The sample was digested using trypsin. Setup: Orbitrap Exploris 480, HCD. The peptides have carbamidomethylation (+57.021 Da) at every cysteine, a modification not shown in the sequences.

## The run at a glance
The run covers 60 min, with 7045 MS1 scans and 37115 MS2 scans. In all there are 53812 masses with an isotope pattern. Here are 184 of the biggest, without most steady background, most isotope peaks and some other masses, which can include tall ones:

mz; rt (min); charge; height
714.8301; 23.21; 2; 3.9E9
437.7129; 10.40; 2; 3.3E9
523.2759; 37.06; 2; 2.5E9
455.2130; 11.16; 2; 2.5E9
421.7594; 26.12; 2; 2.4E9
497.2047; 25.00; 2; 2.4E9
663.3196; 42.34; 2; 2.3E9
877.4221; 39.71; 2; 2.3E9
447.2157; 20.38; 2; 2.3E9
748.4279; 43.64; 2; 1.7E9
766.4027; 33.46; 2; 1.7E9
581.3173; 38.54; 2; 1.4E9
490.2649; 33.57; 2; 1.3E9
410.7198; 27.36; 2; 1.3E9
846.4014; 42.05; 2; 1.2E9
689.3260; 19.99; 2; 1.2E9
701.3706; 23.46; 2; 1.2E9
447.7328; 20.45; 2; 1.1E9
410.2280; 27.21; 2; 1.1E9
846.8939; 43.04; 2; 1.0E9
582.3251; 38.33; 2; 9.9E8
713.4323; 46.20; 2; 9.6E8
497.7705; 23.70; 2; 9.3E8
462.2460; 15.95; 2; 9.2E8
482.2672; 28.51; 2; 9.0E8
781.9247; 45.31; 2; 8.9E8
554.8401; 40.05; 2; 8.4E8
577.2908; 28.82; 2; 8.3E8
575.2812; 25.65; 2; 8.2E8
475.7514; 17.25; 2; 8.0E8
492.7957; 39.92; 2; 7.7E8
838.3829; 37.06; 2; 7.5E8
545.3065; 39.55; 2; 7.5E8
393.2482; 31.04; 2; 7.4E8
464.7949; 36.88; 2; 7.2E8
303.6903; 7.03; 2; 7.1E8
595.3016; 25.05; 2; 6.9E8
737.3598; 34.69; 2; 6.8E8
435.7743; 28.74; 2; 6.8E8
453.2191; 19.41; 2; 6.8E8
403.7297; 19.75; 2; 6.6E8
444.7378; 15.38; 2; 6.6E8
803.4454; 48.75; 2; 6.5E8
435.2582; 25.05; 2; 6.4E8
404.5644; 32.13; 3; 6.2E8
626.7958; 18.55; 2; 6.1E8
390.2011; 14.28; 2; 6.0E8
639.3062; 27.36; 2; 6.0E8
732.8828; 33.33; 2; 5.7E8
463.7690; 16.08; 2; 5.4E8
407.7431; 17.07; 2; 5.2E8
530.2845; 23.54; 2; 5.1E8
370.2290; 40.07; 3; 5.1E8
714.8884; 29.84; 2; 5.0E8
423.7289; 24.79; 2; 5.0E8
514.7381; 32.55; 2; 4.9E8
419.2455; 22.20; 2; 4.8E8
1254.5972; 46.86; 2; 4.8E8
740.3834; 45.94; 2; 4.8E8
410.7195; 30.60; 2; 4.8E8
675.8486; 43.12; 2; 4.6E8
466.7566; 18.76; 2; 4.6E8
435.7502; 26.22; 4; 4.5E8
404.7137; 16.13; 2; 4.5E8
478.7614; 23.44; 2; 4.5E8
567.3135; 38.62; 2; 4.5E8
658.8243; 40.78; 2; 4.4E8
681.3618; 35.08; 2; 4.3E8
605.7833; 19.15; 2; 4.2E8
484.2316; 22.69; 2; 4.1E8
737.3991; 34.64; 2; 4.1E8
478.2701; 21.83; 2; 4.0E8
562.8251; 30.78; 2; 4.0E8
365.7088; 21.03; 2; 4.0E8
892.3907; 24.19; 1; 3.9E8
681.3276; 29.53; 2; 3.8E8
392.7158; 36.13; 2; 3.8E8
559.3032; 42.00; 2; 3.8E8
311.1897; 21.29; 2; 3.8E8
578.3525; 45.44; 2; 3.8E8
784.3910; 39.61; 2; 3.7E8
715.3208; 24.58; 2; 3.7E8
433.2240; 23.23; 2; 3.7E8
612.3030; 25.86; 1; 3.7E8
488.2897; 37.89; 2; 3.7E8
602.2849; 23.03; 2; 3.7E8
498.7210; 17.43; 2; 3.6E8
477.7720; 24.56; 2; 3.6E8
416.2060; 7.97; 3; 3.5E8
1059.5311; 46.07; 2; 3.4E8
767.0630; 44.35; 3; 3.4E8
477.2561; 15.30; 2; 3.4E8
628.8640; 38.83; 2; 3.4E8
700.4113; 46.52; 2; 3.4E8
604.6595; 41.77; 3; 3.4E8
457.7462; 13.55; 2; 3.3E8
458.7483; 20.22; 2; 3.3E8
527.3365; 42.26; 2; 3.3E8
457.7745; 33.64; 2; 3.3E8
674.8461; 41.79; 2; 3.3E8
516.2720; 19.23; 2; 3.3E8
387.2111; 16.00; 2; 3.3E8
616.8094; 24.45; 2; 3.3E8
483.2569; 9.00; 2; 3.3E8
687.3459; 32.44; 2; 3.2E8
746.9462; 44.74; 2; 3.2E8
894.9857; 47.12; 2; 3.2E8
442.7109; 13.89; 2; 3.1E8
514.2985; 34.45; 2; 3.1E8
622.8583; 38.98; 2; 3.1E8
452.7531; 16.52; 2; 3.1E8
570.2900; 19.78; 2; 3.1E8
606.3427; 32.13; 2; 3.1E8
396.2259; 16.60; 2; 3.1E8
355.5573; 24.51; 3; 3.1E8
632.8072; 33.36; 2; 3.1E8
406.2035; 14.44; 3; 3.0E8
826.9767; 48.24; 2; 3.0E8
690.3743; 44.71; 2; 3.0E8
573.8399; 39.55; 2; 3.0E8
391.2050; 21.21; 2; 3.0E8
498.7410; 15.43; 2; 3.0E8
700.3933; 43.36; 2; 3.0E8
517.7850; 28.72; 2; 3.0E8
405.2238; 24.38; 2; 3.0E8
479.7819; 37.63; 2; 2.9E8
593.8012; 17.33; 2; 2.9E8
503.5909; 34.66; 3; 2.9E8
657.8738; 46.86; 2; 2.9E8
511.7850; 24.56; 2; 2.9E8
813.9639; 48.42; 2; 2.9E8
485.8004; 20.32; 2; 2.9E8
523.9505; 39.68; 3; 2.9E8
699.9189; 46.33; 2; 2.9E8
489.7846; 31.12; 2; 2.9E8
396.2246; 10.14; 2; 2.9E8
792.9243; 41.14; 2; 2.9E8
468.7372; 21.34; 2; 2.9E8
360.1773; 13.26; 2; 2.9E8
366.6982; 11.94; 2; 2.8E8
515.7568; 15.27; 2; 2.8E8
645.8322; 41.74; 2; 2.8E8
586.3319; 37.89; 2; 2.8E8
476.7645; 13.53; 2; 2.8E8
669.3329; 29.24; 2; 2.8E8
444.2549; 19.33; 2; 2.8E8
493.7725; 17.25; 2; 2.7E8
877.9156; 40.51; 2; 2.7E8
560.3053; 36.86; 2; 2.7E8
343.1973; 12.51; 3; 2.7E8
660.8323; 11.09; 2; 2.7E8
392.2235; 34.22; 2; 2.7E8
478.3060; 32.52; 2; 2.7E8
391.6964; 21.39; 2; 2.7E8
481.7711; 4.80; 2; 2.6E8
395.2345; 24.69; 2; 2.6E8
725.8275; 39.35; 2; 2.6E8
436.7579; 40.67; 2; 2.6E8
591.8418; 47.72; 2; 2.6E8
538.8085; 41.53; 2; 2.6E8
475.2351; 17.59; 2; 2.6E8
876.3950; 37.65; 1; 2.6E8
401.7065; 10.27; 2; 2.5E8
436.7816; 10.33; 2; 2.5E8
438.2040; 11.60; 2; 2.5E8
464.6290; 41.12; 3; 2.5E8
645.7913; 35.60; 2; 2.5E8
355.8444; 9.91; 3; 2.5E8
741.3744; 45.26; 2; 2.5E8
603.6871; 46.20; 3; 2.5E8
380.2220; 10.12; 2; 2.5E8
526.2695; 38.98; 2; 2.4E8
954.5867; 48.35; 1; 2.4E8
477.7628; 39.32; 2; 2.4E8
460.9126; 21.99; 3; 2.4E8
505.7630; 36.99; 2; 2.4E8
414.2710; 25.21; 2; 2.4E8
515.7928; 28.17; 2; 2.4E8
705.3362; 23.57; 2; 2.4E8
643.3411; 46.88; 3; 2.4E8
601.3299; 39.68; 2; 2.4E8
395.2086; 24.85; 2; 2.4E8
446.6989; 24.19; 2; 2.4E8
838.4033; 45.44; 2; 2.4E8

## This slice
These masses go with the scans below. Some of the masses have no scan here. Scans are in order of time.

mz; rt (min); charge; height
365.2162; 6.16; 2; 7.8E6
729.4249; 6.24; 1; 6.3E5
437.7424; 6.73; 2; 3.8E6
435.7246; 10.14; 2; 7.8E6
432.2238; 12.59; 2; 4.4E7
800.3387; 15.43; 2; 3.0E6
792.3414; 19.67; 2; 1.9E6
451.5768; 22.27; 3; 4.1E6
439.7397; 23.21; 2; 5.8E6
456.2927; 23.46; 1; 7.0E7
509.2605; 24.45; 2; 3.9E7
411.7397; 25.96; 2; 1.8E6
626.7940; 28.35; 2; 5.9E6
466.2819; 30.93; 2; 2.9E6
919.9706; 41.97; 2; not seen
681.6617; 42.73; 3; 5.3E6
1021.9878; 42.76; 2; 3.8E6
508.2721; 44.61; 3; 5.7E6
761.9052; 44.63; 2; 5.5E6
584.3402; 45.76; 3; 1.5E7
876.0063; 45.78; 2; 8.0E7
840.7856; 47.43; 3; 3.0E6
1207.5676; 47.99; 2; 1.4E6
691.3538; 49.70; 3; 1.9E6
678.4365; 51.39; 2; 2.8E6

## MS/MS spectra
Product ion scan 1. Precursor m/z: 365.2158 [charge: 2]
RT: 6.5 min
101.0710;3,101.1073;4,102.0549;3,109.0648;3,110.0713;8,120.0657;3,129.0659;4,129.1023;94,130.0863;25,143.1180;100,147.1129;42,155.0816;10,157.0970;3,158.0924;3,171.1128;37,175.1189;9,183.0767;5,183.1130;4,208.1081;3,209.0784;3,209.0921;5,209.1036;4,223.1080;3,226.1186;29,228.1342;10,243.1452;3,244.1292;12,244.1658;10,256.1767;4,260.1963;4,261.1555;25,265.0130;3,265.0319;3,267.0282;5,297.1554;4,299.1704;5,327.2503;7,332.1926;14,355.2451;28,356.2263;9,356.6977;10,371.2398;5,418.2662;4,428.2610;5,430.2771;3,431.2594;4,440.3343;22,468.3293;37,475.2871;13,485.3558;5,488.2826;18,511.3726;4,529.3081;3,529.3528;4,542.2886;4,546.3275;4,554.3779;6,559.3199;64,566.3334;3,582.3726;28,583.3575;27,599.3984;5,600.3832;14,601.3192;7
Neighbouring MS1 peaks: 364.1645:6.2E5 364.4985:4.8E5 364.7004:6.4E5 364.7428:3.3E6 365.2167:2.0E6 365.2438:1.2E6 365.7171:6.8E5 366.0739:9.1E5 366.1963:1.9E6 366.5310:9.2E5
Marked peaks:
- internal-AG-CO, 101.0710
- K immonium, 101.1073
- internal-AG, 129.0659
- y1-H2O, 129.1023
- y1-NH3, 130.0863
- a2, 143.1180
- y1, 147.1129
- internal-GV, 157.0970
- b2, 171.1128
- internal-VAG, 228.1342
- y2-H2O, 243.1452
- y2-NH3, 244.1292
- y2, 261.1555
- b4, 299.1704
- y3, 332.1926
- y4, 431.2594
- y5, 488.2826
- y6-NH3, 542.2886
- y6, 559.3199
Sequence: AVAGVANK - 0.99

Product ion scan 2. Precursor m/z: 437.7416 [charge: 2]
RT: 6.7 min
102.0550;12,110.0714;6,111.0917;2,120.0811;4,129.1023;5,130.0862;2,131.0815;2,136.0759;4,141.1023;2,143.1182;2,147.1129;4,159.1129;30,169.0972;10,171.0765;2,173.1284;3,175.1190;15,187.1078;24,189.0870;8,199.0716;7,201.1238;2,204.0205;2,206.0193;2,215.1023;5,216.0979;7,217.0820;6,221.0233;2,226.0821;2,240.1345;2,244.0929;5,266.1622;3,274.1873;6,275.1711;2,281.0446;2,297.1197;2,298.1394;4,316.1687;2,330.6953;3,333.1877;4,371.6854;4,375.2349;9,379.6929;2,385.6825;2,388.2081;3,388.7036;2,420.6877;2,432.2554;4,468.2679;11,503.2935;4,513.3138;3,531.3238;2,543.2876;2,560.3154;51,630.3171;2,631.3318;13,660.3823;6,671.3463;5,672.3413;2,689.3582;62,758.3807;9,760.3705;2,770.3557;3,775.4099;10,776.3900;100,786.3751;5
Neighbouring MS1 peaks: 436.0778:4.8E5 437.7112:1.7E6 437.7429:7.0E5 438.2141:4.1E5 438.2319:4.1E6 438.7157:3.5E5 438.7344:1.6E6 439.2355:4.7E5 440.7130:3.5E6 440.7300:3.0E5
Marked peaks:
- H immonium, 110.0714
- F immonium, 120.0811
- y1-H2O, 129.1023
- y1-NH3, 130.0862
- y1, 147.1129
- a2, 187.1078
- b2, 215.1023
- y5^2, 330.6953
- y6-NH3^2, 379.6929
- y6^2, 388.2081
- y4, 513.3138
- y5, 660.3823
- y6-NH3, 758.3807
- y6, 775.4099
Sequence: VDFTHKK - 0.95

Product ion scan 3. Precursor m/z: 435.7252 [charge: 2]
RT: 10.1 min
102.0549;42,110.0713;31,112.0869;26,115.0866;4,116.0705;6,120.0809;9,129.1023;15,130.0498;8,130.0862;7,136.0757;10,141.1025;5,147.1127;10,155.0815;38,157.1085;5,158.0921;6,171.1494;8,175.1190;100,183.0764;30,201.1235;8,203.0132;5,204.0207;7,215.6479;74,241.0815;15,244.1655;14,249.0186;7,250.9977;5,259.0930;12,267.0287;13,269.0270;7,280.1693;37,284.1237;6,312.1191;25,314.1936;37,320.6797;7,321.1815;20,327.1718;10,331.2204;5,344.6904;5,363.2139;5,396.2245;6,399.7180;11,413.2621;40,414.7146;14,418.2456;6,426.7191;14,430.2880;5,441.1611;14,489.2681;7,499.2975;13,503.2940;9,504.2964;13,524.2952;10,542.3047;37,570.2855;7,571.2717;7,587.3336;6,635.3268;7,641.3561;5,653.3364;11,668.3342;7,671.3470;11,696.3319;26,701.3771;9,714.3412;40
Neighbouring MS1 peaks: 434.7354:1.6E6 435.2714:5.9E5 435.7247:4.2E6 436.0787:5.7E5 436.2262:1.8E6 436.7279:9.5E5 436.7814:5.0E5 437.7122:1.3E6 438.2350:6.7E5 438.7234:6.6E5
Marked peaks:
- E immonium, 102.0549
- R-NH3 immonium, 112.0869
- a2, 155.0815
- y1-H2O, 157.1085
- y1-NH3, 158.0921
- y1, 175.1190
- b2, 183.0764
- internal-EE-H2O, 241.0815
- internal-EE, 259.0930
- y4^2, 280.1693
- a3, 284.1237
- b3, 312.1191
- y2-NH3, 314.1936
- y2, 331.2204
- y5^2, 344.6904
- y3-NH3, 413.2621
- parent-H2O^2, 426.7191
- y3, 430.2880
- b4, 441.1611
- y4-NH3, 542.3047
- a6, 668.3342
- y5-NH3, 671.3470
- b6, 696.3319
Sequence: [Gln->pyro-Glu]-QAEEVRR - 0.99

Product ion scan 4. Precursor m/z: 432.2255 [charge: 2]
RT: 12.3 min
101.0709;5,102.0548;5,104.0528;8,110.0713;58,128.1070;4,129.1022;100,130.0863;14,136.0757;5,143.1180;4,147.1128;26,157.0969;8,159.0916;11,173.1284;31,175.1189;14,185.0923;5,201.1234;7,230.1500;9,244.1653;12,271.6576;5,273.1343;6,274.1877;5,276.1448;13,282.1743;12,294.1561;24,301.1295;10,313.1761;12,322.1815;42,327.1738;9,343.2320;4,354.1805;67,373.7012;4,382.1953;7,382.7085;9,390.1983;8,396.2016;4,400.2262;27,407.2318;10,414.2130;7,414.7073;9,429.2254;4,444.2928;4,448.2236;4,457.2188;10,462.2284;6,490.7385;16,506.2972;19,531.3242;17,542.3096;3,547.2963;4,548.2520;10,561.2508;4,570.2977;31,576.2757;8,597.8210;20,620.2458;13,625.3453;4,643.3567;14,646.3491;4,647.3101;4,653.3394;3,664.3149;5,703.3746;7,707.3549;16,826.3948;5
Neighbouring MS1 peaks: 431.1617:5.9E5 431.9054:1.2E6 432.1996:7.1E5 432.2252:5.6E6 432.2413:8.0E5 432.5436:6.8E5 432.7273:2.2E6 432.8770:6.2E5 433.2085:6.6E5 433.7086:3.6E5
Marked peaks:
- M immonium, 104.0528
- H immonium, 110.0713
- a2, 129.1022
- y1-NH3, 130.0863
- Y immonium, 136.0757
- y1, 147.1128
- b2, 157.0969
- y2-CH4SO, 230.1500
- internal-HY-CO, 273.1343
- b3-H2O, 276.1448
- b3, 294.1561
- internal-HY, 301.1295
- y5-CH4SO^2, 322.1815
- y3-CH4SO, 343.2320
- y5^2, 354.1805
- parent-CH4SO^2, 400.2262
- y3, 407.2318
- internal-HYL, 414.2130
- a4, 429.2254
- b4, 457.2188
- y4-CH4SO, 506.2972
- a5, 542.3096
- internal-HYLM[Oxidation], 561.2508
- b5, 570.2977
- y5-CH4SO, 643.3567
- b6-CH4SO, 653.3394
- y5, 707.3549
Sequence: GVHYLM[Oxidation]K - 0.98

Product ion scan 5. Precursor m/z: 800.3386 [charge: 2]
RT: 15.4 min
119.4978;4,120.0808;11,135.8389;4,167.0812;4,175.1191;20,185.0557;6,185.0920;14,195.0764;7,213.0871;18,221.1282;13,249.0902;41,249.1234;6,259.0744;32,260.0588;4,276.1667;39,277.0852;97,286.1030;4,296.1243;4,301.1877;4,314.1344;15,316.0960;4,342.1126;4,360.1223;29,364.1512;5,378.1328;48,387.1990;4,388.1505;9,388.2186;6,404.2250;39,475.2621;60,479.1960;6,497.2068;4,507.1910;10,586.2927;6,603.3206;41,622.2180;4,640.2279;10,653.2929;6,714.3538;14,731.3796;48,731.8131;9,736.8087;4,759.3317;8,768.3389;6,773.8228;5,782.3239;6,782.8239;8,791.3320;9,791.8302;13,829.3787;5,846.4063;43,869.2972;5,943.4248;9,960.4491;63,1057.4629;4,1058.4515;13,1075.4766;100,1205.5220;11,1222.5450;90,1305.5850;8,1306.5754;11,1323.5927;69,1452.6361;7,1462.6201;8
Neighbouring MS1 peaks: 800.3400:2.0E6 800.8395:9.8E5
Marked peaks:
- F immonium, 120.0808
- y1, 175.1191
- b2-CH4SO, 213.0871
- internal-TF-CO, 221.1282
- a2, 249.0902
- internal-TF, 249.1234
- b2-H2O, 259.0744
- y2, 276.1667
- b2, 277.0852
- b3-CH4SO, 314.1344
- b3-H2O, 360.1223
- internal-TFD, 364.1512
- b3, 378.1328
- y3-NH3, 387.1990
- y3, 404.2250
- y4, 475.2621
- b4-H2O, 507.1910
- y5-NH3, 586.2927
- y5, 603.3206
- b5-H2O, 622.2180
- b5, 640.2279
- y11-H2O^2, 653.2929
- y6-NH3, 714.3538
- y6, 731.3796
- parent-CH4SO^2, 768.3389
- parent-H2O^2, 791.3320
- parent-NH3^2, 791.8302
- y7-NH3, 829.3787
- y7, 846.4063
- b7, 869.2972
- y8-NH3, 943.4248
- y8, 960.4491
- y9-H2O, 1057.4629
- y9-NH3, 1058.4515
- y9, 1075.4766
- y10-NH3, 1205.5220
- y10, 1222.5450
- y11-H2O, 1305.5850
- y11-NH3, 1306.5754
- y11, 1323.5927
- y12, 1452.6361
Sequence: M[Oxidation]ETFDNDQQAQTR - 0.99

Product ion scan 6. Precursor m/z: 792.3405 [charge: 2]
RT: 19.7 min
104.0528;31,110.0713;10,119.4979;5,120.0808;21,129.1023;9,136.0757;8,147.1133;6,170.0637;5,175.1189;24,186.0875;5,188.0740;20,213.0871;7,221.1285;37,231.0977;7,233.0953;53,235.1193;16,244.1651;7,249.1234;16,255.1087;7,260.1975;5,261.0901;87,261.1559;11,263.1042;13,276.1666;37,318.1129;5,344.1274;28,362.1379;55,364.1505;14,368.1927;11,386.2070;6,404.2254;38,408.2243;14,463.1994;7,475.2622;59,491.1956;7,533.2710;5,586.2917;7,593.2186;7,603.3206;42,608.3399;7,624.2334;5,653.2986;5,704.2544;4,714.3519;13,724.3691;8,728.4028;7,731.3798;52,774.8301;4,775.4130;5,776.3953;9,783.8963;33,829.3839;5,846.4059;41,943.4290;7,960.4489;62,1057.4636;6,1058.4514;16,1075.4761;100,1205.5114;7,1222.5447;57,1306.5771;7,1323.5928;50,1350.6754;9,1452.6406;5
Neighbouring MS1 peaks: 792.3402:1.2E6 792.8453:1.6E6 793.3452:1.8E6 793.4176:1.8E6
Against scan 5, this peptide measures about 16.00 Da lighter. Shared peaks include scan 5's y5, y6, y7, y8, y9, y10, y11 and y12. Moved by the same mass: scan 5's b2 to 261.0901, b3 to 362.1379, b5 to 624.2334.
Marked peaks:
- M immonium, 104.0528
- F immonium, 120.0808
- y1, 175.1189
- internal-ET-H2O, 213.0871
- internal-TF-CO, 221.1285
- internal-ET, 231.0977
- a2, 233.0953
- internal-TF, 249.1234
- b2, 261.0901
- internal-FD, 263.1042
- y2, 276.1666
- b3-H2O, 344.1274
- b3, 362.1379
- internal-TFD, 364.1505
- y3, 404.2254
- y4, 475.2622
- b4-H2O, 491.1956
- y5-NH3, 586.2917
- y5, 603.3206
- b5, 624.2334
- y11-H2O^2, 653.2986
- y6-NH3, 714.3519
- y6, 731.3798
- y7-NH3, 829.3839
- y7, 846.4059
- y8-NH3, 943.4290
- y8, 960.4489
- y9-H2O, 1057.4636
- y9-NH3, 1058.4514
- y9, 1075.4761
- y10-NH3, 1205.5114
- y10, 1222.5447
- y11-NH3, 1306.5771
- y11, 1323.5928
- y12, 1452.6406
Sequence: METFDNDQQAQTR - 0.99

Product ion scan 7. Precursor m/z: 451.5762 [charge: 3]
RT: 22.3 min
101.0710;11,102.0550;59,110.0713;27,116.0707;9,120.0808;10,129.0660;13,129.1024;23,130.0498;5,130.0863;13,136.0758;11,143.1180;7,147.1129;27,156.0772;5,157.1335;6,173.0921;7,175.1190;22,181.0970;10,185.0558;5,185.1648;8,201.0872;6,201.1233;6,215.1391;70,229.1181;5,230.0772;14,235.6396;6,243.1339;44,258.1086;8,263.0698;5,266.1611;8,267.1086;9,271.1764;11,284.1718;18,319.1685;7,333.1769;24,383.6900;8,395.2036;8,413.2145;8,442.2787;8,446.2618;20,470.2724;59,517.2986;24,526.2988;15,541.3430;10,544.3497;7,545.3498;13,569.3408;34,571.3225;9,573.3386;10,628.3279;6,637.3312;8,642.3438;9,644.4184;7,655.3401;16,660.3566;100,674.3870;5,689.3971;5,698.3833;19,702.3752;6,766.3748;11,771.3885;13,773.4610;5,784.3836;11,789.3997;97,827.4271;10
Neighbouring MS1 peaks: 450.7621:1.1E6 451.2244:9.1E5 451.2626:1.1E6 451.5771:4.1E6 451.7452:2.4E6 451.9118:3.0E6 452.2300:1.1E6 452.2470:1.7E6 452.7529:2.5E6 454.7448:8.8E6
Marked peaks:
- E immonium, 102.0550
- H immonium, 110.0713
- y1-H2O, 129.1024
- y1-NH3, 130.0863
- y1, 147.1129
- b4^2, 235.6396
- y2-H2O, 266.1611
- y2, 284.1718
- y5-H2O^2, 319.1685
- y6-H2O^2, 383.6900
- y3-H2O, 395.2036
- y3, 413.2145
- a4, 442.2787
- b4, 470.2724
- y4, 526.2988
- a5, 541.3430
- b5, 569.3408
- y5-H2O, 637.3312
- y5, 655.3401
- b6, 698.3833
- y6-H2O, 766.3748
- y6, 784.3836
- b7, 827.4271
Sequence: LRAEVEELEHK - 0.99

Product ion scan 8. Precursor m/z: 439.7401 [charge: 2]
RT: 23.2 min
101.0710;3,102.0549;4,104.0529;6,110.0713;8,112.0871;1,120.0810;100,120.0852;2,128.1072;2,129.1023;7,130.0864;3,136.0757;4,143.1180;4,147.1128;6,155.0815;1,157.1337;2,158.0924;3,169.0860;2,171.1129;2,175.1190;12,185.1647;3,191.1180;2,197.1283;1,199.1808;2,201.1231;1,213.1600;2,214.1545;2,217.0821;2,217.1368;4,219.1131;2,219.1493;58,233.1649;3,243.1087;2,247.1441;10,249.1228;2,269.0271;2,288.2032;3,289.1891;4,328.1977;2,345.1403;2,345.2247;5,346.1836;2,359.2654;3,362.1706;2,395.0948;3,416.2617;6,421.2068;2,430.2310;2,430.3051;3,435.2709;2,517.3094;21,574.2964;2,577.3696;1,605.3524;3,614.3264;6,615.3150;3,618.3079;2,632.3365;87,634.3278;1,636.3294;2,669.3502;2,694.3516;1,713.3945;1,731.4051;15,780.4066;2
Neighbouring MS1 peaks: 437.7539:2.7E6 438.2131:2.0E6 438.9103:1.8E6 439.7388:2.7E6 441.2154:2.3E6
Marked peaks:
- R-NH3 immonium, 112.0871
- F immonium, 120.0810
- internal-GI-CO, 143.1180
- y1-NH3, 158.0924
- internal-GI, 171.1129
- y1, 175.1190
- internal-DT, 217.0821
- a2, 219.1493
- b2, 247.1441
- y2, 288.2032
- y3-NH3, 328.1977
- internal-DTAG, 345.1403
- y3, 345.2247
- b3, 362.1706
- y4, 416.2617
- y5, 517.3094
- y6-H2O, 614.3264
- y6-NH3, 615.3150
- y6, 632.3365
- y7-H2O, 713.3945
- y7, 731.4051
Sequence: FVDTAGIR - 0.99

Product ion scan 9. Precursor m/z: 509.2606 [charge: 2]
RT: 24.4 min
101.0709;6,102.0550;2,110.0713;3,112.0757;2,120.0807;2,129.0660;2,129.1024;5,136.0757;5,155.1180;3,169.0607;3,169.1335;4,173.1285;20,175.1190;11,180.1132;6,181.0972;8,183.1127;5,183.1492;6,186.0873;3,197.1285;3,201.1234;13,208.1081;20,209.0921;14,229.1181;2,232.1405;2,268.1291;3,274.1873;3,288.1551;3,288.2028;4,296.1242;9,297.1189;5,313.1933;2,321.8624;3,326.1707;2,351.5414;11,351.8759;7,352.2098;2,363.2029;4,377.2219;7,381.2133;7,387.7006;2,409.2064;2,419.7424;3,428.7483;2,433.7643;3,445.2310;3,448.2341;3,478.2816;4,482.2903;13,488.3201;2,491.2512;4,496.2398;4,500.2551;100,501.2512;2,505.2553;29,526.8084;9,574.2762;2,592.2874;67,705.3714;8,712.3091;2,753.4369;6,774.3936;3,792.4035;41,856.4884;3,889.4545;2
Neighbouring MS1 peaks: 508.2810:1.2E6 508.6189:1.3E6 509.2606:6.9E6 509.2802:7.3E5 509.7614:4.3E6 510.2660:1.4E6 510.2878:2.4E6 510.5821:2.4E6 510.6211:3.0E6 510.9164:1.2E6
Marked peaks:
- a1, 101.0709
- internal-SL-CO, 173.1285
- y1, 175.1190
- internal-SL-H2O, 183.1127
- internal-SL, 201.1234
- b2-H2O, 208.1081
- b2-NH3, 209.0921
- internal-SLS, 288.1551
- y2, 288.2028
- b3-NH3, 296.1242
- y7-H2O^2, 387.7006
- b4-NH3, 409.2064
- y8^2, 445.2310
- y3, 448.2341
- b5-NH3, 496.2398
- parent-H2O^2, 500.2551
- y4, 505.2553
- y5-H2O, 574.2762
- y5, 592.2874
- y6, 705.3714
- b7-H2O, 712.3091
- y7-H2O, 774.3936
- y7, 792.4035
- y8, 889.4545
Sequence: QPSLSGCLR - 0.99

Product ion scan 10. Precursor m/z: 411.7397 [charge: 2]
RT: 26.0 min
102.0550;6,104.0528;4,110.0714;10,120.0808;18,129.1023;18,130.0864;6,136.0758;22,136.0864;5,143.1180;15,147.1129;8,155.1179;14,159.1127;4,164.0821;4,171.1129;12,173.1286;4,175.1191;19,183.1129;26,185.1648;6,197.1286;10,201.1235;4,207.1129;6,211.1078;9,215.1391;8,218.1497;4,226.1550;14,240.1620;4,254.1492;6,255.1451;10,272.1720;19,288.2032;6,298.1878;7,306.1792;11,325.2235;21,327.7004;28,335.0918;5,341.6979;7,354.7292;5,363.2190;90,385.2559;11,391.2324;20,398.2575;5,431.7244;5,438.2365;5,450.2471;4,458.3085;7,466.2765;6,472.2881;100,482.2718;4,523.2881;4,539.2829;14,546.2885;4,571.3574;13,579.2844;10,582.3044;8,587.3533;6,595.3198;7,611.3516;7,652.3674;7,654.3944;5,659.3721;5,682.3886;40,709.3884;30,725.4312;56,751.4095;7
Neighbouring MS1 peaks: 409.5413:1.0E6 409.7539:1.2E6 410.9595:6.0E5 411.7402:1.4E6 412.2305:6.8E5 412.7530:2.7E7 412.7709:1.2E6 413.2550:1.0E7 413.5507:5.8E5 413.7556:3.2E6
Marked peaks:
- y1-H2O, 129.1023
- y1-NH3, 130.0864
- Y immonium, 136.0758
- a2, 143.1180
- y1, 147.1129
- b2, 171.1129
- y2-NH3, 201.1235
- y4-NH3^2, 211.1078
- y2, 218.1497
- y4, 438.2365
- y5, 539.2829
- y6, 652.3674
- y7, 709.3884
Sequence: LGLTGYAK - 0.99

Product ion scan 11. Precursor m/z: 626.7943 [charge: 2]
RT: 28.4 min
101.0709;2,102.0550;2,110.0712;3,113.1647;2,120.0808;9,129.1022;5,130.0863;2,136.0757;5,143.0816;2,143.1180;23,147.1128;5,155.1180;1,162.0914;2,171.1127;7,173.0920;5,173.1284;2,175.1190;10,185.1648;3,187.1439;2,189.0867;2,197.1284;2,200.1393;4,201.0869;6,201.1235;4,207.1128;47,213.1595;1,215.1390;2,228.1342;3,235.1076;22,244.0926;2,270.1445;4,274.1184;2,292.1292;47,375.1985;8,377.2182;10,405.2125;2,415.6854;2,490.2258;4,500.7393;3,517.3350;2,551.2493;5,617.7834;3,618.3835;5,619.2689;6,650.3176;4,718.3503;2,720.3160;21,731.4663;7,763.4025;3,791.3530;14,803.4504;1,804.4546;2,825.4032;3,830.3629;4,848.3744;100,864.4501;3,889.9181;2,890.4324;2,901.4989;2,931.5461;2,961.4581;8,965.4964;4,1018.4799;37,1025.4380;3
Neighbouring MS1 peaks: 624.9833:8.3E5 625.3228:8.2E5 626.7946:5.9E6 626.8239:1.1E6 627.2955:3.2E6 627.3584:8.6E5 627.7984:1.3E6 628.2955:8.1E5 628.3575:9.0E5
Marked peaks:
- E immonium, 102.0550
- F immonium, 120.0808
- internal-GI-CO, 143.1180
- internal-GI, 171.1127
- internal-AT, 173.0920
- y1, 175.1190
- internal-AE, 201.0869
- a2, 207.1128
- internal-GIG, 228.1342
- b2, 235.1076
- b3-H2O, 274.1184
- b3, 292.1292
- y3, 375.1985
- a4, 377.2182
- b4, 405.2125
- y8-H2O^2, 415.6854
- y4, 490.2258
- y10-H2O^2, 500.7393
- parent-H2O^2, 617.7834
- y5, 619.2689
- y6, 720.3160
- y7, 791.3530
- y8-H2O, 830.3629
- y8, 848.3744
- y9, 961.4581
- y10, 1018.4799
Sequence: SFGIGATEDAER - 0.99

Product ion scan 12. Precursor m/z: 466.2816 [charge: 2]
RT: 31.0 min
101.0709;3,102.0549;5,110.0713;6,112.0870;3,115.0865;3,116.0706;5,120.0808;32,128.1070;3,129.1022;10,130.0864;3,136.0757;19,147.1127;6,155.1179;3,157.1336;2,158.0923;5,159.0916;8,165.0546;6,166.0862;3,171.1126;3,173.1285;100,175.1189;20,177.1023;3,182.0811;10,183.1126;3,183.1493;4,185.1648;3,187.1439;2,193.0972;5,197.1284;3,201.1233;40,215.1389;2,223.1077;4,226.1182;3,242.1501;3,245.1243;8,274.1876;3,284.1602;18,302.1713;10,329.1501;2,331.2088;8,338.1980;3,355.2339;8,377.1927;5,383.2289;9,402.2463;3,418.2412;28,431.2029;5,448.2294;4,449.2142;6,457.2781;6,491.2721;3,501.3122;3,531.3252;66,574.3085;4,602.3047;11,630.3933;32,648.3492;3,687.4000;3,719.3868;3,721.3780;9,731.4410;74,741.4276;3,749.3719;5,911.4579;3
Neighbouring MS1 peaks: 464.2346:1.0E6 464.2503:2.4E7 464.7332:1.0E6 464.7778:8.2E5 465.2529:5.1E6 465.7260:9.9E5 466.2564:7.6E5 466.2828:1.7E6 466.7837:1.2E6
Marked peaks:
- R-NH3 immonium, 112.0870
- y1-NH3, 158.0923
- a2, 173.1285
- y1, 175.1189
- b2-H2O, 183.1126
- internal-LT-CO, 187.1439
- internal-LT-H2O, 197.1284
- b2, 201.1233
- internal-LT, 215.1389
- y2, 274.1876
- b3-H2O, 284.1602
- b3, 302.1713
- y3, 331.2088
- b4-H2O, 383.2289
- y4, 418.2412
- parent-H2O^2, 457.2781
- y5, 531.3252
- y6, 630.3933
- y7, 731.4410
Sequence: SLTVISGVR - 0.99

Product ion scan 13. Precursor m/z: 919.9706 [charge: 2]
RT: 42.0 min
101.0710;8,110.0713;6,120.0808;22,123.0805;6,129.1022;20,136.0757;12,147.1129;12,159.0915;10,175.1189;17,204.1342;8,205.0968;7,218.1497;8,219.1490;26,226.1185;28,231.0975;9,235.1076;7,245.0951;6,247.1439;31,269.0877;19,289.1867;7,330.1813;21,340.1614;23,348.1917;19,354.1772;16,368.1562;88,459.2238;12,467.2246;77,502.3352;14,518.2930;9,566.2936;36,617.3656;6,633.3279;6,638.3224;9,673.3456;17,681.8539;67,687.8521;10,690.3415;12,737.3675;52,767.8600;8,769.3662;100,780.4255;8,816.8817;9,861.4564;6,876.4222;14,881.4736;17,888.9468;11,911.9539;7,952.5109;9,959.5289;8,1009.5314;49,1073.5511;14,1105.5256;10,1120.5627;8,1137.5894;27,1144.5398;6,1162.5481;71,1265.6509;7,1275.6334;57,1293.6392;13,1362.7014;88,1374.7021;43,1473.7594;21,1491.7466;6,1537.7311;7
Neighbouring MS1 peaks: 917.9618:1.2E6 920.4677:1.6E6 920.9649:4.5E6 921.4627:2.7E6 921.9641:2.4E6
Marked peaks:
- Q immonium, 101.0710
- F immonium, 120.0808
- Y immonium, 136.0757
- y1, 175.1189
- a2, 219.1490
- internal-PQ, 226.1185
- internal-TE, 231.0975
- b2, 247.1439
- b3-H2O, 330.1813
- b3, 348.1917
- internal-PQQ, 354.1772
- b4-H2O, 459.2238
- y4, 502.3352
- y5, 617.3656
- y11^2, 633.3279
- y12-NH3^2, 673.3456
- y12^2, 681.8539
- y13-H2O^2, 737.3675
- y6, 780.4255
- y7, 881.4736
- y8, 952.5109
- y9, 1009.5314
- y10-NH3, 1120.5627
- y10, 1137.5894
- y11, 1265.6509
- y12, 1362.7014
- y13, 1491.7466
Sequence: VFTEPQQGATYDTLLR - 0.99

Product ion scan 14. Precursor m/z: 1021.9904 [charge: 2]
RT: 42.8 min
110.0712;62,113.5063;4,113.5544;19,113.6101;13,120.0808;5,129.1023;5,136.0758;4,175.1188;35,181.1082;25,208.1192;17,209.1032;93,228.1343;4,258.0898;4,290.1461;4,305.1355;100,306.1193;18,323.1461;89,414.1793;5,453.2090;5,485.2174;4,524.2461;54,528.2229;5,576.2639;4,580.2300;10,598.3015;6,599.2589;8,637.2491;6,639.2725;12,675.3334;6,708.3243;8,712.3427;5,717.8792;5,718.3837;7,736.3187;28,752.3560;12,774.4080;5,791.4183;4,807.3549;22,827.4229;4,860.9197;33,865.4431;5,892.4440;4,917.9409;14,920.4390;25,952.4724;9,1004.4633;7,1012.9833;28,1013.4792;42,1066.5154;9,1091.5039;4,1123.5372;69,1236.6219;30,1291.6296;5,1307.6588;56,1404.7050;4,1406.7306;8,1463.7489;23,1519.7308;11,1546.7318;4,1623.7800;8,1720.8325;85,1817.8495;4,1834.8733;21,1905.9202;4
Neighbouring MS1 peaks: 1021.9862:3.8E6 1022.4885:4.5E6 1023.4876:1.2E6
Marked peaks:
- H immonium, 110.0712
- Y immonium, 136.0758
- y1, 175.1188
- a2, 181.1082
- b2, 209.1032
- internal-GVA, 228.1343
- internal-PC, 258.0898
- y2, 290.1461
- b3-H2O, 305.1355
- b3-NH3, 306.1193
- b3, 323.1461
- internal-PCGV, 414.1793
- y3, 453.2090
- internal-PCGVA, 485.2174
- y4, 524.2461
- b5, 580.2300
- internal-PCGVAI, 598.3015
- b6, 637.2491
- y5, 639.2725
- a7, 708.3243
- b7, 736.3187
- y6, 752.3560
- b8, 807.3549
- y16^2, 860.9197
- y7, 865.4431
- a9, 892.4440
- y17^2, 917.9409
- b9, 920.4390
- y8, 952.4724
- parent-H2O^2, 1012.9833
- parent-NH3^2, 1013.4792
- y9, 1066.5154
- b11, 1091.5039
- y10, 1123.5372
- y11, 1236.6219
- b13, 1291.6296
- y12, 1307.6588
- b14, 1404.7050
- y13, 1406.7306
- y14, 1463.7489
- b15, 1519.7308
- y15, 1623.7800
- y16, 1720.8325
- y17-NH3, 1817.8495
- y17, 1834.8733
- y18, 1905.9202
Sequence: HANPCGVAIGNSILDAYDR - 0.99

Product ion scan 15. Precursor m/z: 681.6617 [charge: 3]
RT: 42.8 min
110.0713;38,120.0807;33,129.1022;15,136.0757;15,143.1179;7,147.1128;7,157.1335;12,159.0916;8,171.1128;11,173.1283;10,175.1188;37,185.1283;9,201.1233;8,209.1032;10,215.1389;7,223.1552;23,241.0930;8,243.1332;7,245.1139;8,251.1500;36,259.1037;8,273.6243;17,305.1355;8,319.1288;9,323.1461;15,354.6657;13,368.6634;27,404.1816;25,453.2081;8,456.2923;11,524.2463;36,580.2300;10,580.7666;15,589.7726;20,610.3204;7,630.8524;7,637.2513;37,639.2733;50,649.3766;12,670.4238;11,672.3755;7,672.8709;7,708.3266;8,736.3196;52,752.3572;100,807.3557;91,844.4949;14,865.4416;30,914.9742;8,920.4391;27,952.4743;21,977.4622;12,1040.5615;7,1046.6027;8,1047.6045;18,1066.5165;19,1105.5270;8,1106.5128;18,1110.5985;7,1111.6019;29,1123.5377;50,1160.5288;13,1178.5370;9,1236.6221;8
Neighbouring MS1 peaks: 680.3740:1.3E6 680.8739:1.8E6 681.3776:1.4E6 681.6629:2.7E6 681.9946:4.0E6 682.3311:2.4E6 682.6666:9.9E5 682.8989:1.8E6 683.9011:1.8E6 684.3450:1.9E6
Same neutral mass as scan 14, at another charge and at about the same time. Recurring here: that scan's y4, y5, y6, y7, y8, y9, y10 and y11.
Marked peaks:
- H immonium, 110.0713
- Y immonium, 136.0757
- internal-VA-CO, 143.1179
- internal-AI-CO, 157.1335
- internal-VA, 171.1128
- internal-SI-CO, 173.1283
- y1, 175.1188
- internal-AI, 185.1283
- internal-SI, 201.1233
- b2, 209.1032
- internal-GNS-H2O, 241.0930
- internal-GNS, 259.1037
- b3-H2O, 305.1355
- b6^2, 319.1288
- b3, 323.1461
- b7^2, 368.6634
- b8^2, 404.1816
- y3, 453.2081
- y4, 524.2463
- b5, 580.2300
- b12-H2O^2, 580.7666
- b12^2, 589.7726
- b6, 637.2513
- y5, 639.2733
- a7, 708.3266
- b7, 736.3196
- y6, 752.3572
- b8, 807.3557
- y7, 865.4416
- b9, 920.4391
- y8, 952.4743
- b10, 977.4622
- y9, 1066.5165
- y10-H2O, 1105.5270
- y10-NH3, 1106.5128
- y10, 1123.5377
- b12-H2O, 1160.5288
- b12, 1178.5370
- y11, 1236.6221
Sequence: HANPCGVAIGNSILDAYDR - 0.99

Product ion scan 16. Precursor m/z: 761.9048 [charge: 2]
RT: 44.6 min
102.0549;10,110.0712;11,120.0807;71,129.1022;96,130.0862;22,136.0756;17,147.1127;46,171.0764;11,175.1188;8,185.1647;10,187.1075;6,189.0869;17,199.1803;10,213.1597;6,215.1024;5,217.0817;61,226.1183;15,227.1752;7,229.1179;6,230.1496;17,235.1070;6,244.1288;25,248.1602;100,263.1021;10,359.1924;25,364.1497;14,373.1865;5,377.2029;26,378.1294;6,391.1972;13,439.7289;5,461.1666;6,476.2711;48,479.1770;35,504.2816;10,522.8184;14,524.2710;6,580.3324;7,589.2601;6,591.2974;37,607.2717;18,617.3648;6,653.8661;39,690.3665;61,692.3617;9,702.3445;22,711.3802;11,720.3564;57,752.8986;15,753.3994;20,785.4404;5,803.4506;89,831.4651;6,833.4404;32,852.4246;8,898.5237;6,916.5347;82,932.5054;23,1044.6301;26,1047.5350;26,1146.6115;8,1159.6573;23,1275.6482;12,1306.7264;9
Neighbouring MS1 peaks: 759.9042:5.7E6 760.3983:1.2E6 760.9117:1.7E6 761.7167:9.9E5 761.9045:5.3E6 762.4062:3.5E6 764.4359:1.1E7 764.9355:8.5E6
Marked peaks:
- E immonium, 102.0549
- F immonium, 120.0807
- y1-H2O, 129.1022
- y1-NH3, 130.0862
- y1, 147.1127
- internal-IV-CO, 185.1647
- internal-VD-CO, 187.1075
- a2, 189.0869
- internal-LI-CO, 199.1803
- internal-IV, 213.1597
- internal-VD, 215.1024
- b2, 217.0817
- internal-LI, 227.1752
- internal-VE, 229.1179
- y2-H2O, 230.1496
- internal-DF-CO, 235.1070
- internal-DK, 244.1288
- y2, 248.1602
- internal-DF, 263.1021
- y3-H2O, 359.1924
- b3, 364.1497
- y3, 377.2029
- internal-DFD, 378.1294
- internal-FDK, 391.1972
- b4-H2O, 461.1666
- y4, 476.2711
- b4, 479.1770
- internal-FDKL, 504.2816
- y9^2, 522.8184
- b9^2, 524.2710
- y10^2, 580.3324
- b5-H2O, 589.2601
- y5, 591.2974
- b5, 607.2717
- y11^2, 653.8661
- y6, 690.3665
- a6, 692.3617
- b6-H2O, 702.3445
- y12^2, 711.3802
- b6, 720.3564
- parent-H2O^2, 752.8986
- parent-H2O^2 M+1, 753.3994
- y7-H2O, 785.4404
- y7, 803.4506
- b7, 833.4404
- y8-H2O, 898.5237
- y8, 916.5347
- b8, 932.5054
- y9, 1044.6301
- b9, 1047.5350
- b10, 1146.6115
- y10, 1159.6573
- b11, 1275.6482
- y11, 1306.7264
Sequence: TDFDKLIVDVETK - 0.99

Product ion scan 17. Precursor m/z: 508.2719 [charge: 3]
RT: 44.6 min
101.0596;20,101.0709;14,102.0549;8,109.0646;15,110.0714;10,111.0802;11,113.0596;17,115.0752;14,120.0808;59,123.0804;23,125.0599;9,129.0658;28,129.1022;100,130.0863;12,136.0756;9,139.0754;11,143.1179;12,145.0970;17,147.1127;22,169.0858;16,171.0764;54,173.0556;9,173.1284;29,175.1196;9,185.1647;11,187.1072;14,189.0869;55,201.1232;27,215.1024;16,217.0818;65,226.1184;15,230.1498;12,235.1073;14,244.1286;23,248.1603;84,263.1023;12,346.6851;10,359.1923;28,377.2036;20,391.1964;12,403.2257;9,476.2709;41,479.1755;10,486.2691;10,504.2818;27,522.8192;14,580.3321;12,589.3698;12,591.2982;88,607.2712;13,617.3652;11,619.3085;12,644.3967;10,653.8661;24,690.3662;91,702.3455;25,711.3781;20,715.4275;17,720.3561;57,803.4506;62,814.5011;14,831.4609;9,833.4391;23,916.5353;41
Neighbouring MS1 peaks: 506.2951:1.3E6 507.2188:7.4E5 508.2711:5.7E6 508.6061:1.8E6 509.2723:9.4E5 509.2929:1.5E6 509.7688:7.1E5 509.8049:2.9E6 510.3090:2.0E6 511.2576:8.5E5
Same neutral mass as scan 16, in a different charge state and at about the same time. The peaks in common include scan 16's y5, y6, y7, y8, y9^2, y10^2, y11^2 and y12^2.
Marked peaks:
- E immonium, 102.0549
- F immonium, 120.0808
- y1-H2O, 129.1022
- y1-NH3, 130.0863
- y1, 147.1127
- internal-VD-CO, 187.1072
- a2, 189.0869
- internal-VD, 215.1024
- b2, 217.0818
- y2-H2O, 230.1498
- internal-DF-CO, 235.1073
- internal-DK, 244.1286
- y2, 248.1603
- internal-DF, 263.1023
- y3-H2O, 359.1923
- y3, 377.2036
- internal-FDK, 391.1964
- y4, 476.2709
- b4, 479.1755
- internal-FDKL, 504.2818
- y9^2, 522.8192
- y10^2, 580.3321
- y5, 591.2982
- b5, 607.2712
- y11^2, 653.8661
- y6, 690.3662
- b6-H2O, 702.3455
- y12^2, 711.3781
- b6, 720.3561
- y7, 803.4506
- b7, 833.4391
- y8, 916.5353
Sequence: TDFDKLIVDVETK - 0.99

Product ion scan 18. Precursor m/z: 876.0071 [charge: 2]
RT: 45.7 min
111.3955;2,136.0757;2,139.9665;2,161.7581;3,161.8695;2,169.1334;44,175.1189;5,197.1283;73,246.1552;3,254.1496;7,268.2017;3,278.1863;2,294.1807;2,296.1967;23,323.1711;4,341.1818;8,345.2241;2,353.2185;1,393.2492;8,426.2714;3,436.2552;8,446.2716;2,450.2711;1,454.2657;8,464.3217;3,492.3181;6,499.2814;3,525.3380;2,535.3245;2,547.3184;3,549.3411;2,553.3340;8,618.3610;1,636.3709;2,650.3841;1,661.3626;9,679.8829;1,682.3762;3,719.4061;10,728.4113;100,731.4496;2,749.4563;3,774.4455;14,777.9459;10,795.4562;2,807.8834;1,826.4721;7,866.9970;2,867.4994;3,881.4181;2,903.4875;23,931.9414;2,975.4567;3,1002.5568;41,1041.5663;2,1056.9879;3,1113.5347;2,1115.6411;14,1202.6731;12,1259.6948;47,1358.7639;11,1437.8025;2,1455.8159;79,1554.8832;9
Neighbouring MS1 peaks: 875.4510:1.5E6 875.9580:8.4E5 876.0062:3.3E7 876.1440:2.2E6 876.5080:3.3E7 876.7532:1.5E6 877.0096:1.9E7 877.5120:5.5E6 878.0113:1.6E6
Marked peaks:
- a2, 169.1334
- y1, 175.1189
- b2, 197.1283
- y2, 246.1552
- internal-PVG, 254.1496
- a3, 268.2017
- b3-H2O, 278.1863
- internal-PVP, 294.1807
- b3, 296.1967
- internal-PVGS, 341.1818
- y3, 345.2241
- internal-VPVG, 353.2185
- b4, 393.2492
- y4, 446.2716
- internal-PVPVG, 450.2711
- internal-PVGSI, 454.2657
- a5, 464.3217
- b5, 492.3181
- y5, 547.3184
- b6, 549.3411
- internal-PVGSIV, 553.3340
- b7-H2O, 618.3610
- b7, 636.3709
- y6, 661.3626
- y13^2, 679.8829
- y14-H2O^2, 719.4061
- y14^2, 728.4113
- b8-H2O, 731.4496
- b8, 749.4563
- y7, 774.4455
- y15^2, 777.9459
- y16^2, 826.4721
- parent-H2O^2, 866.9970
- parent-NH3^2, 867.4994
- y8, 903.4875
- y9, 1002.5568
- y10, 1115.6411
- y11, 1202.6731
- y12, 1259.6948
- y13, 1358.7639
- y14-H2O, 1437.8025
- y14, 1455.8159
- y15, 1554.8832
Sequence: VPVPVGSIVELNTTVAR - 0.99

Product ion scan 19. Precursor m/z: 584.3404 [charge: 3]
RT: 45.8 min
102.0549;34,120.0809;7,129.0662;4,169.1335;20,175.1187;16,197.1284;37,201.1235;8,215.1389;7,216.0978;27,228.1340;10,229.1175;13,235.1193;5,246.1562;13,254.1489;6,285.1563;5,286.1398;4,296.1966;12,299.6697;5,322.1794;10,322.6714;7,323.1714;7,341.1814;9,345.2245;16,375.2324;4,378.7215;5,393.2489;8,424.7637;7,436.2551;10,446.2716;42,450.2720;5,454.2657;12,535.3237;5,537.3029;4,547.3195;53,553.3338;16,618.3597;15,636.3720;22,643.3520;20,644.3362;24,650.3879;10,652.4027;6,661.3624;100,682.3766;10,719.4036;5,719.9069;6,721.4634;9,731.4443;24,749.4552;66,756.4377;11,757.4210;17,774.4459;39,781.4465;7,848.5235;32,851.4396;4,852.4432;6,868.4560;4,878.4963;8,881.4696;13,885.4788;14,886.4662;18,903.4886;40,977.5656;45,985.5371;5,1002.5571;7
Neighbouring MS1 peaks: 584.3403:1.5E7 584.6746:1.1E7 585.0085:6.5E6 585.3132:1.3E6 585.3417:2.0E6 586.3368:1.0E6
Same neutral mass as scan 18, in a different charge state and at about the same time. The peaks in common include that scan's y2, y3, y4, y5, y6, y7, y8 and y9.
Marked peaks:
- E immonium, 102.0549
- a2, 169.1335
- y1, 175.1187
- b2, 197.1284
- internal-SI, 201.1235
- internal-NT, 216.0978
- internal-LN, 228.1340
- internal-VE, 229.1175
- y2, 246.1562
- internal-PVG, 254.1489
- b3, 296.1966
- y6-H2O^2, 322.1794
- y6-NH3^2, 322.6714
- internal-PVGS, 341.1814
- y3, 345.2245
- y7-H2O^2, 378.7215
- b4, 393.2489
- y4, 446.2716
- internal-PVPVG, 450.2720
- internal-PVGSI, 454.2657
- internal-PVPVGS, 537.3029
- y5, 547.3195
- internal-PVGSIV, 553.3338
- b7-H2O, 618.3597
- b7, 636.3720
- y6-H2O, 643.3520
- y6-NH3, 644.3362
- y6, 661.3624
- y14-H2O^2, 719.4036
- y14-H2O^2 M+1, 719.9069
- a8, 721.4634
- b8-H2O, 731.4443
- b8, 749.4552
- y7-H2O, 756.4377
- y7-NH3, 757.4210
- y7, 774.4459
- b9, 848.5235
- y8-H2O, 885.4788
- y8-NH3, 886.4662
- y8, 903.4886
- b10, 977.5656
- y9-NH3, 985.5371
- y9, 1002.5571
Sequence: VPVPVGSIVELNTTVAR - 0.98

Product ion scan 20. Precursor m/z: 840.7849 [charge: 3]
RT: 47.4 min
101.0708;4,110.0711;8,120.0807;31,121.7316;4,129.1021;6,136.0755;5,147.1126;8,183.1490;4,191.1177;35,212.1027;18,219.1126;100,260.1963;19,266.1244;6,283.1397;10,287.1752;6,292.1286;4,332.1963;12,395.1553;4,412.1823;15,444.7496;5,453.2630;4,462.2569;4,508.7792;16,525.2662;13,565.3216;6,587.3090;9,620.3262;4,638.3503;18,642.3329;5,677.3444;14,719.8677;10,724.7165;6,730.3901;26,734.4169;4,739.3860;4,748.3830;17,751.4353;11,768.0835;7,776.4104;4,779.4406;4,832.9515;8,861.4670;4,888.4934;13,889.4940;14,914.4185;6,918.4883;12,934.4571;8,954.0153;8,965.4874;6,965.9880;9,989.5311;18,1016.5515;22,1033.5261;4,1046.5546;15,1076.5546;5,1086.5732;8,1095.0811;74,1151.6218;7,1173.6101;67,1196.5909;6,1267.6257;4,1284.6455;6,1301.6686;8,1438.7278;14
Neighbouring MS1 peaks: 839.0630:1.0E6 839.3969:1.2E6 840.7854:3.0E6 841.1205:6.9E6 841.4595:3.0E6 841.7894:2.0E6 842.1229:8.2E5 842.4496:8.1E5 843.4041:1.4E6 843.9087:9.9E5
Marked peaks:
- Q immonium, 101.0708
- H immonium, 110.0711
- F immonium, 120.0807
- y1-H2O, 129.1021
- y1, 147.1126
- a2, 191.1177
- internal-PN, 212.1027
- b2, 219.1126
- y2, 260.1963
- internal-HQ, 266.1244
- internal-PNA, 283.1397
- b3, 332.1963
- internal-PNAE, 412.1823
- y4, 462.2569
- internal-PNAEI, 525.2662
- y13^2, 587.3090
- y6, 620.3262
- internal-PNAEIL, 638.3503
- y14-H2O^2, 642.3329
- y7, 677.3444
- y15^2, 719.8677
- y22^3, 730.3901
- y8, 748.3830
- y23^3, 768.0835
- y16^2, 776.4104
- y17^2, 832.9515
- y9, 861.4670
- y18^2, 889.4940
- y10, 918.4883
- y19^2, 954.0153
- y11, 989.5311
- y21^2, 1046.5546
- y12, 1076.5546
- y22-NH3^2, 1086.5732
- y22^2, 1095.0811
- y23^2, 1151.6218
- y13, 1173.6101
- y14-NH3, 1284.6455
- y14, 1301.6686
- y15, 1438.7278
Sequence: FALPNAEILIHQPSAGLAGSASDIK - 0.99
Further peaks fit a co-eluting peptide: GFPLAYVGDVVGTGSSR, charge 2, m/z 841.43; its peaks: y10 934.4571, y11 1033.5261, y12 1196.5909, y13 1267.6257

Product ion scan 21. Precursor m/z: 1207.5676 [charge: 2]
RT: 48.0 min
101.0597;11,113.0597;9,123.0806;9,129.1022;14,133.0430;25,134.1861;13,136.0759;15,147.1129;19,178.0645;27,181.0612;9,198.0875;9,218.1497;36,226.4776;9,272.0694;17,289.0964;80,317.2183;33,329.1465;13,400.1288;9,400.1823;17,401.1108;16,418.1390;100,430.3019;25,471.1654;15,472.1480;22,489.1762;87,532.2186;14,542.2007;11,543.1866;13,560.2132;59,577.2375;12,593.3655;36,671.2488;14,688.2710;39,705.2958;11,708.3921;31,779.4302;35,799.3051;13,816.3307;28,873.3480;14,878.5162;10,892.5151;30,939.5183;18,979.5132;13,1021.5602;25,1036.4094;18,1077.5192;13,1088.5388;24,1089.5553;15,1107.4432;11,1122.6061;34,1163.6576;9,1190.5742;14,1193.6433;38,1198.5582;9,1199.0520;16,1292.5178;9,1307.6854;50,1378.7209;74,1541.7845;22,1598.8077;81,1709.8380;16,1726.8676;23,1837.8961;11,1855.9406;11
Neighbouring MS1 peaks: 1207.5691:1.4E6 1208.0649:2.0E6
Marked peaks:
- y1-H2O, 129.1022
- a1, 133.0430
- Y immonium, 136.0759
- y1, 147.1129
- y2, 218.1497
- b2-NH3, 272.0694
- b2, 289.0964
- y3, 317.2183
- internal-QEA, 329.1465
- b3-H2O, 400.1288
- internal-QEAA, 400.1823
- b3-NH3, 401.1108
- b3, 418.1390
- y4, 430.3019
- b4-H2O, 471.1654
- b4-NH3, 472.1480
- b4, 489.1762
- a5, 532.2186
- b5-H2O, 542.2007
- b5-NH3, 543.1866
- b5, 560.2132
- y5, 593.3655
- b6-NH3, 671.2488
- b6, 688.2710
- y6, 708.3921
- y7, 779.4302
- b7-NH3, 799.3051
- b7, 816.3307
- b8, 873.3480
- y8, 892.5151
- y9, 1021.5602
- b9, 1036.4094
- b10, 1107.4432
- y10, 1122.6061
- y11, 1193.6433
- parent-H2O^2, 1198.5582
- parent-NH3^2, 1199.0520
- y12, 1307.6854
- y13, 1378.7209
- y14, 1541.7845
- y15, 1598.8077
- y16-NH3, 1709.8380
- y16, 1726.8676
- y17-NH3, 1837.8961
Sequence: CQEAAQQGYANATELADYLVAK - 0.99

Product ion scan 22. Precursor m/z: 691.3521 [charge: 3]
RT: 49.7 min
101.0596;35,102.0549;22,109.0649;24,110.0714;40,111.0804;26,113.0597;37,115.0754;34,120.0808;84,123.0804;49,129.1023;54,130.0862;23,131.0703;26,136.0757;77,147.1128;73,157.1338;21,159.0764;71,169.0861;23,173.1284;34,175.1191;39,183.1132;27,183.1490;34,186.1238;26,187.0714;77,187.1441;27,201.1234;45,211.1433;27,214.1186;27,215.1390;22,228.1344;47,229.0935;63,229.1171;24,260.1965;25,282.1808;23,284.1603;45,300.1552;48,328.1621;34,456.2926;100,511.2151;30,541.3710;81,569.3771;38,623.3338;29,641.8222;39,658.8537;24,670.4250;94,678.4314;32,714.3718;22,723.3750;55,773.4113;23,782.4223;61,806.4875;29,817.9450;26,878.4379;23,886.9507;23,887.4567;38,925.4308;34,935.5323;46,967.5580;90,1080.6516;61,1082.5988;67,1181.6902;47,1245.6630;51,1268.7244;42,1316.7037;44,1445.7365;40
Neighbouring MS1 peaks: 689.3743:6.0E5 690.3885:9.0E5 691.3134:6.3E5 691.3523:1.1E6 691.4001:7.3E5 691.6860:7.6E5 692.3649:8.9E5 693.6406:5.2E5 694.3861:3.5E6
Marked peaks:
- E immonium, 102.0549
- H immonium, 110.0714
- F immonium, 120.0808
- y1-H2O, 129.1023
- y1-NH3, 130.0862
- Y immonium, 136.0757
- y1, 147.1128
- a2, 159.0764
- internal-NV-CO, 186.1238
- b2, 187.0714
- y3^2, 187.1441
- internal-VE-CO, 201.1234
- internal-NV, 214.1186
- internal-IN, 228.1344
- internal-NN, 229.0935
- internal-VE, 229.1171
- y2, 260.1965
- internal-PAL, 282.1808
- b3, 300.1552
- internal-NNV, 328.1621
- b5-NH3, 511.2151
- y5, 541.3710
- y10^2, 623.3338
- y11^2, 658.8537
- y6, 678.4314
- y12-H2O^2, 714.3718
- y12^2, 723.3750
- y7, 806.4875
- y15-NH3^2, 878.4379
- y15^2, 886.9507
- y15^2 M+1, 887.4567
- y8, 935.5323
- y9, 1082.5988
- y10, 1245.6630
- y11, 1316.7037
- y12, 1445.7365
Sequence: DAINNVEAYFEQHPALLK - 0.99

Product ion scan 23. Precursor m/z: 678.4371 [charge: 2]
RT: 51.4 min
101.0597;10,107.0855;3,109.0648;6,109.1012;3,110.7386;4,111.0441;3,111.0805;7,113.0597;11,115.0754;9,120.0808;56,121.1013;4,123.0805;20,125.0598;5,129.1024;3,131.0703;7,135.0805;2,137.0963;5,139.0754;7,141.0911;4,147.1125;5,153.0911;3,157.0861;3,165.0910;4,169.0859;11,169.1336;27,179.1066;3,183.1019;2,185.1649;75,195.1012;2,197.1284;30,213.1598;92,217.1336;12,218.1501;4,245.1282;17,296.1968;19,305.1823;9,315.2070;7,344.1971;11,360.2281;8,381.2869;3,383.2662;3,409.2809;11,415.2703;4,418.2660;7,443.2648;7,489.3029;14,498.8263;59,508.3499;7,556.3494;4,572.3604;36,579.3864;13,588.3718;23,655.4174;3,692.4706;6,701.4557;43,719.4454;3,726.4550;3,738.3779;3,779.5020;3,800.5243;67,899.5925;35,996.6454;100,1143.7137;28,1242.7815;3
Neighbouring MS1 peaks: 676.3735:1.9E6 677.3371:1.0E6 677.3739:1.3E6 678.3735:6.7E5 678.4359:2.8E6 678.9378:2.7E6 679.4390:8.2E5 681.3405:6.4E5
Marked peaks:
- F immonium, 120.0808
- y1-H2O, 129.1024
- y1, 147.1125
- internal-PV-CO, 169.1336
- a2, 185.1649
- internal-PV, 197.1284
- b2, 213.1598
- internal-FP-CO, 217.1336
- y2, 218.1501
- internal-FP, 245.1282
- internal-PVV, 296.1968
- y3, 305.1823
- internal-VFP, 344.1971
- b3, 360.2281
- internal-VIVA, 383.2662
- internal-PVVI, 409.2809
- y4, 418.2660
- internal-VFPV, 443.2648
- y5, 489.3029
- y10^2, 498.8263
- internal-PVVIV, 508.3499
- b5, 556.3494
- y11^2, 572.3604
- internal-PVVIVA, 579.3864
- y6, 588.3718
- b6, 655.4174
- y7, 701.4557
- y8, 800.5243
- y9, 899.5925
- y10, 996.6454
- y11, 1143.7137
- y12, 1242.7815
Sequence: LVFPVVIVAISAK - 0.99

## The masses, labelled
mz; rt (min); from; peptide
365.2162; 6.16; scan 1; AVAGVANK
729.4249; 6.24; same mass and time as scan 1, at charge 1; AVAGVANK
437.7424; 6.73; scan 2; VDFTHKK
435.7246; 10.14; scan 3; [Gln->pyro-Glu]-QAEEVRR
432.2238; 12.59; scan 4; GVHYLM[Oxidation]K
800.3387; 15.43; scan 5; M[Oxidation]ETFDNDQQAQTR
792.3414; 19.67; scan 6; METFDNDQQAQTR
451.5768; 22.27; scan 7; LRAEVEELEHK
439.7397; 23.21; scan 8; FVDTAGIR
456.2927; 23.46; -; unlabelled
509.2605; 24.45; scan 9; QPSLSGCLR
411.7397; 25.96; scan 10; LGLTGYAK
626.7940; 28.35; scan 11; SFGIGATEDAER
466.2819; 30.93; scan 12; SLTVISGVR
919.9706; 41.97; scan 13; VFTEPQQGATYDTLLR
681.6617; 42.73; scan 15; HANPCGVAIGNSILDAYDR
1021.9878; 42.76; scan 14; HANPCGVAIGNSILDAYDR
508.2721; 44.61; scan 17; TDFDKLIVDVETK
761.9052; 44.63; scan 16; TDFDKLIVDVETK
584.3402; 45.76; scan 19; VPVPVGSIVELNTTVAR
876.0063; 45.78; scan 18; VPVPVGSIVELNTTVAR
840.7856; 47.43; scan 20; FALPNAEILIHQPSAGLAGSASDIK
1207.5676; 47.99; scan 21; CQEAAQQGYANATELADYLVAK
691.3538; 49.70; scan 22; DAINNVEAYFEQHPALLK
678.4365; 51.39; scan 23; LVFPVVIVAISAK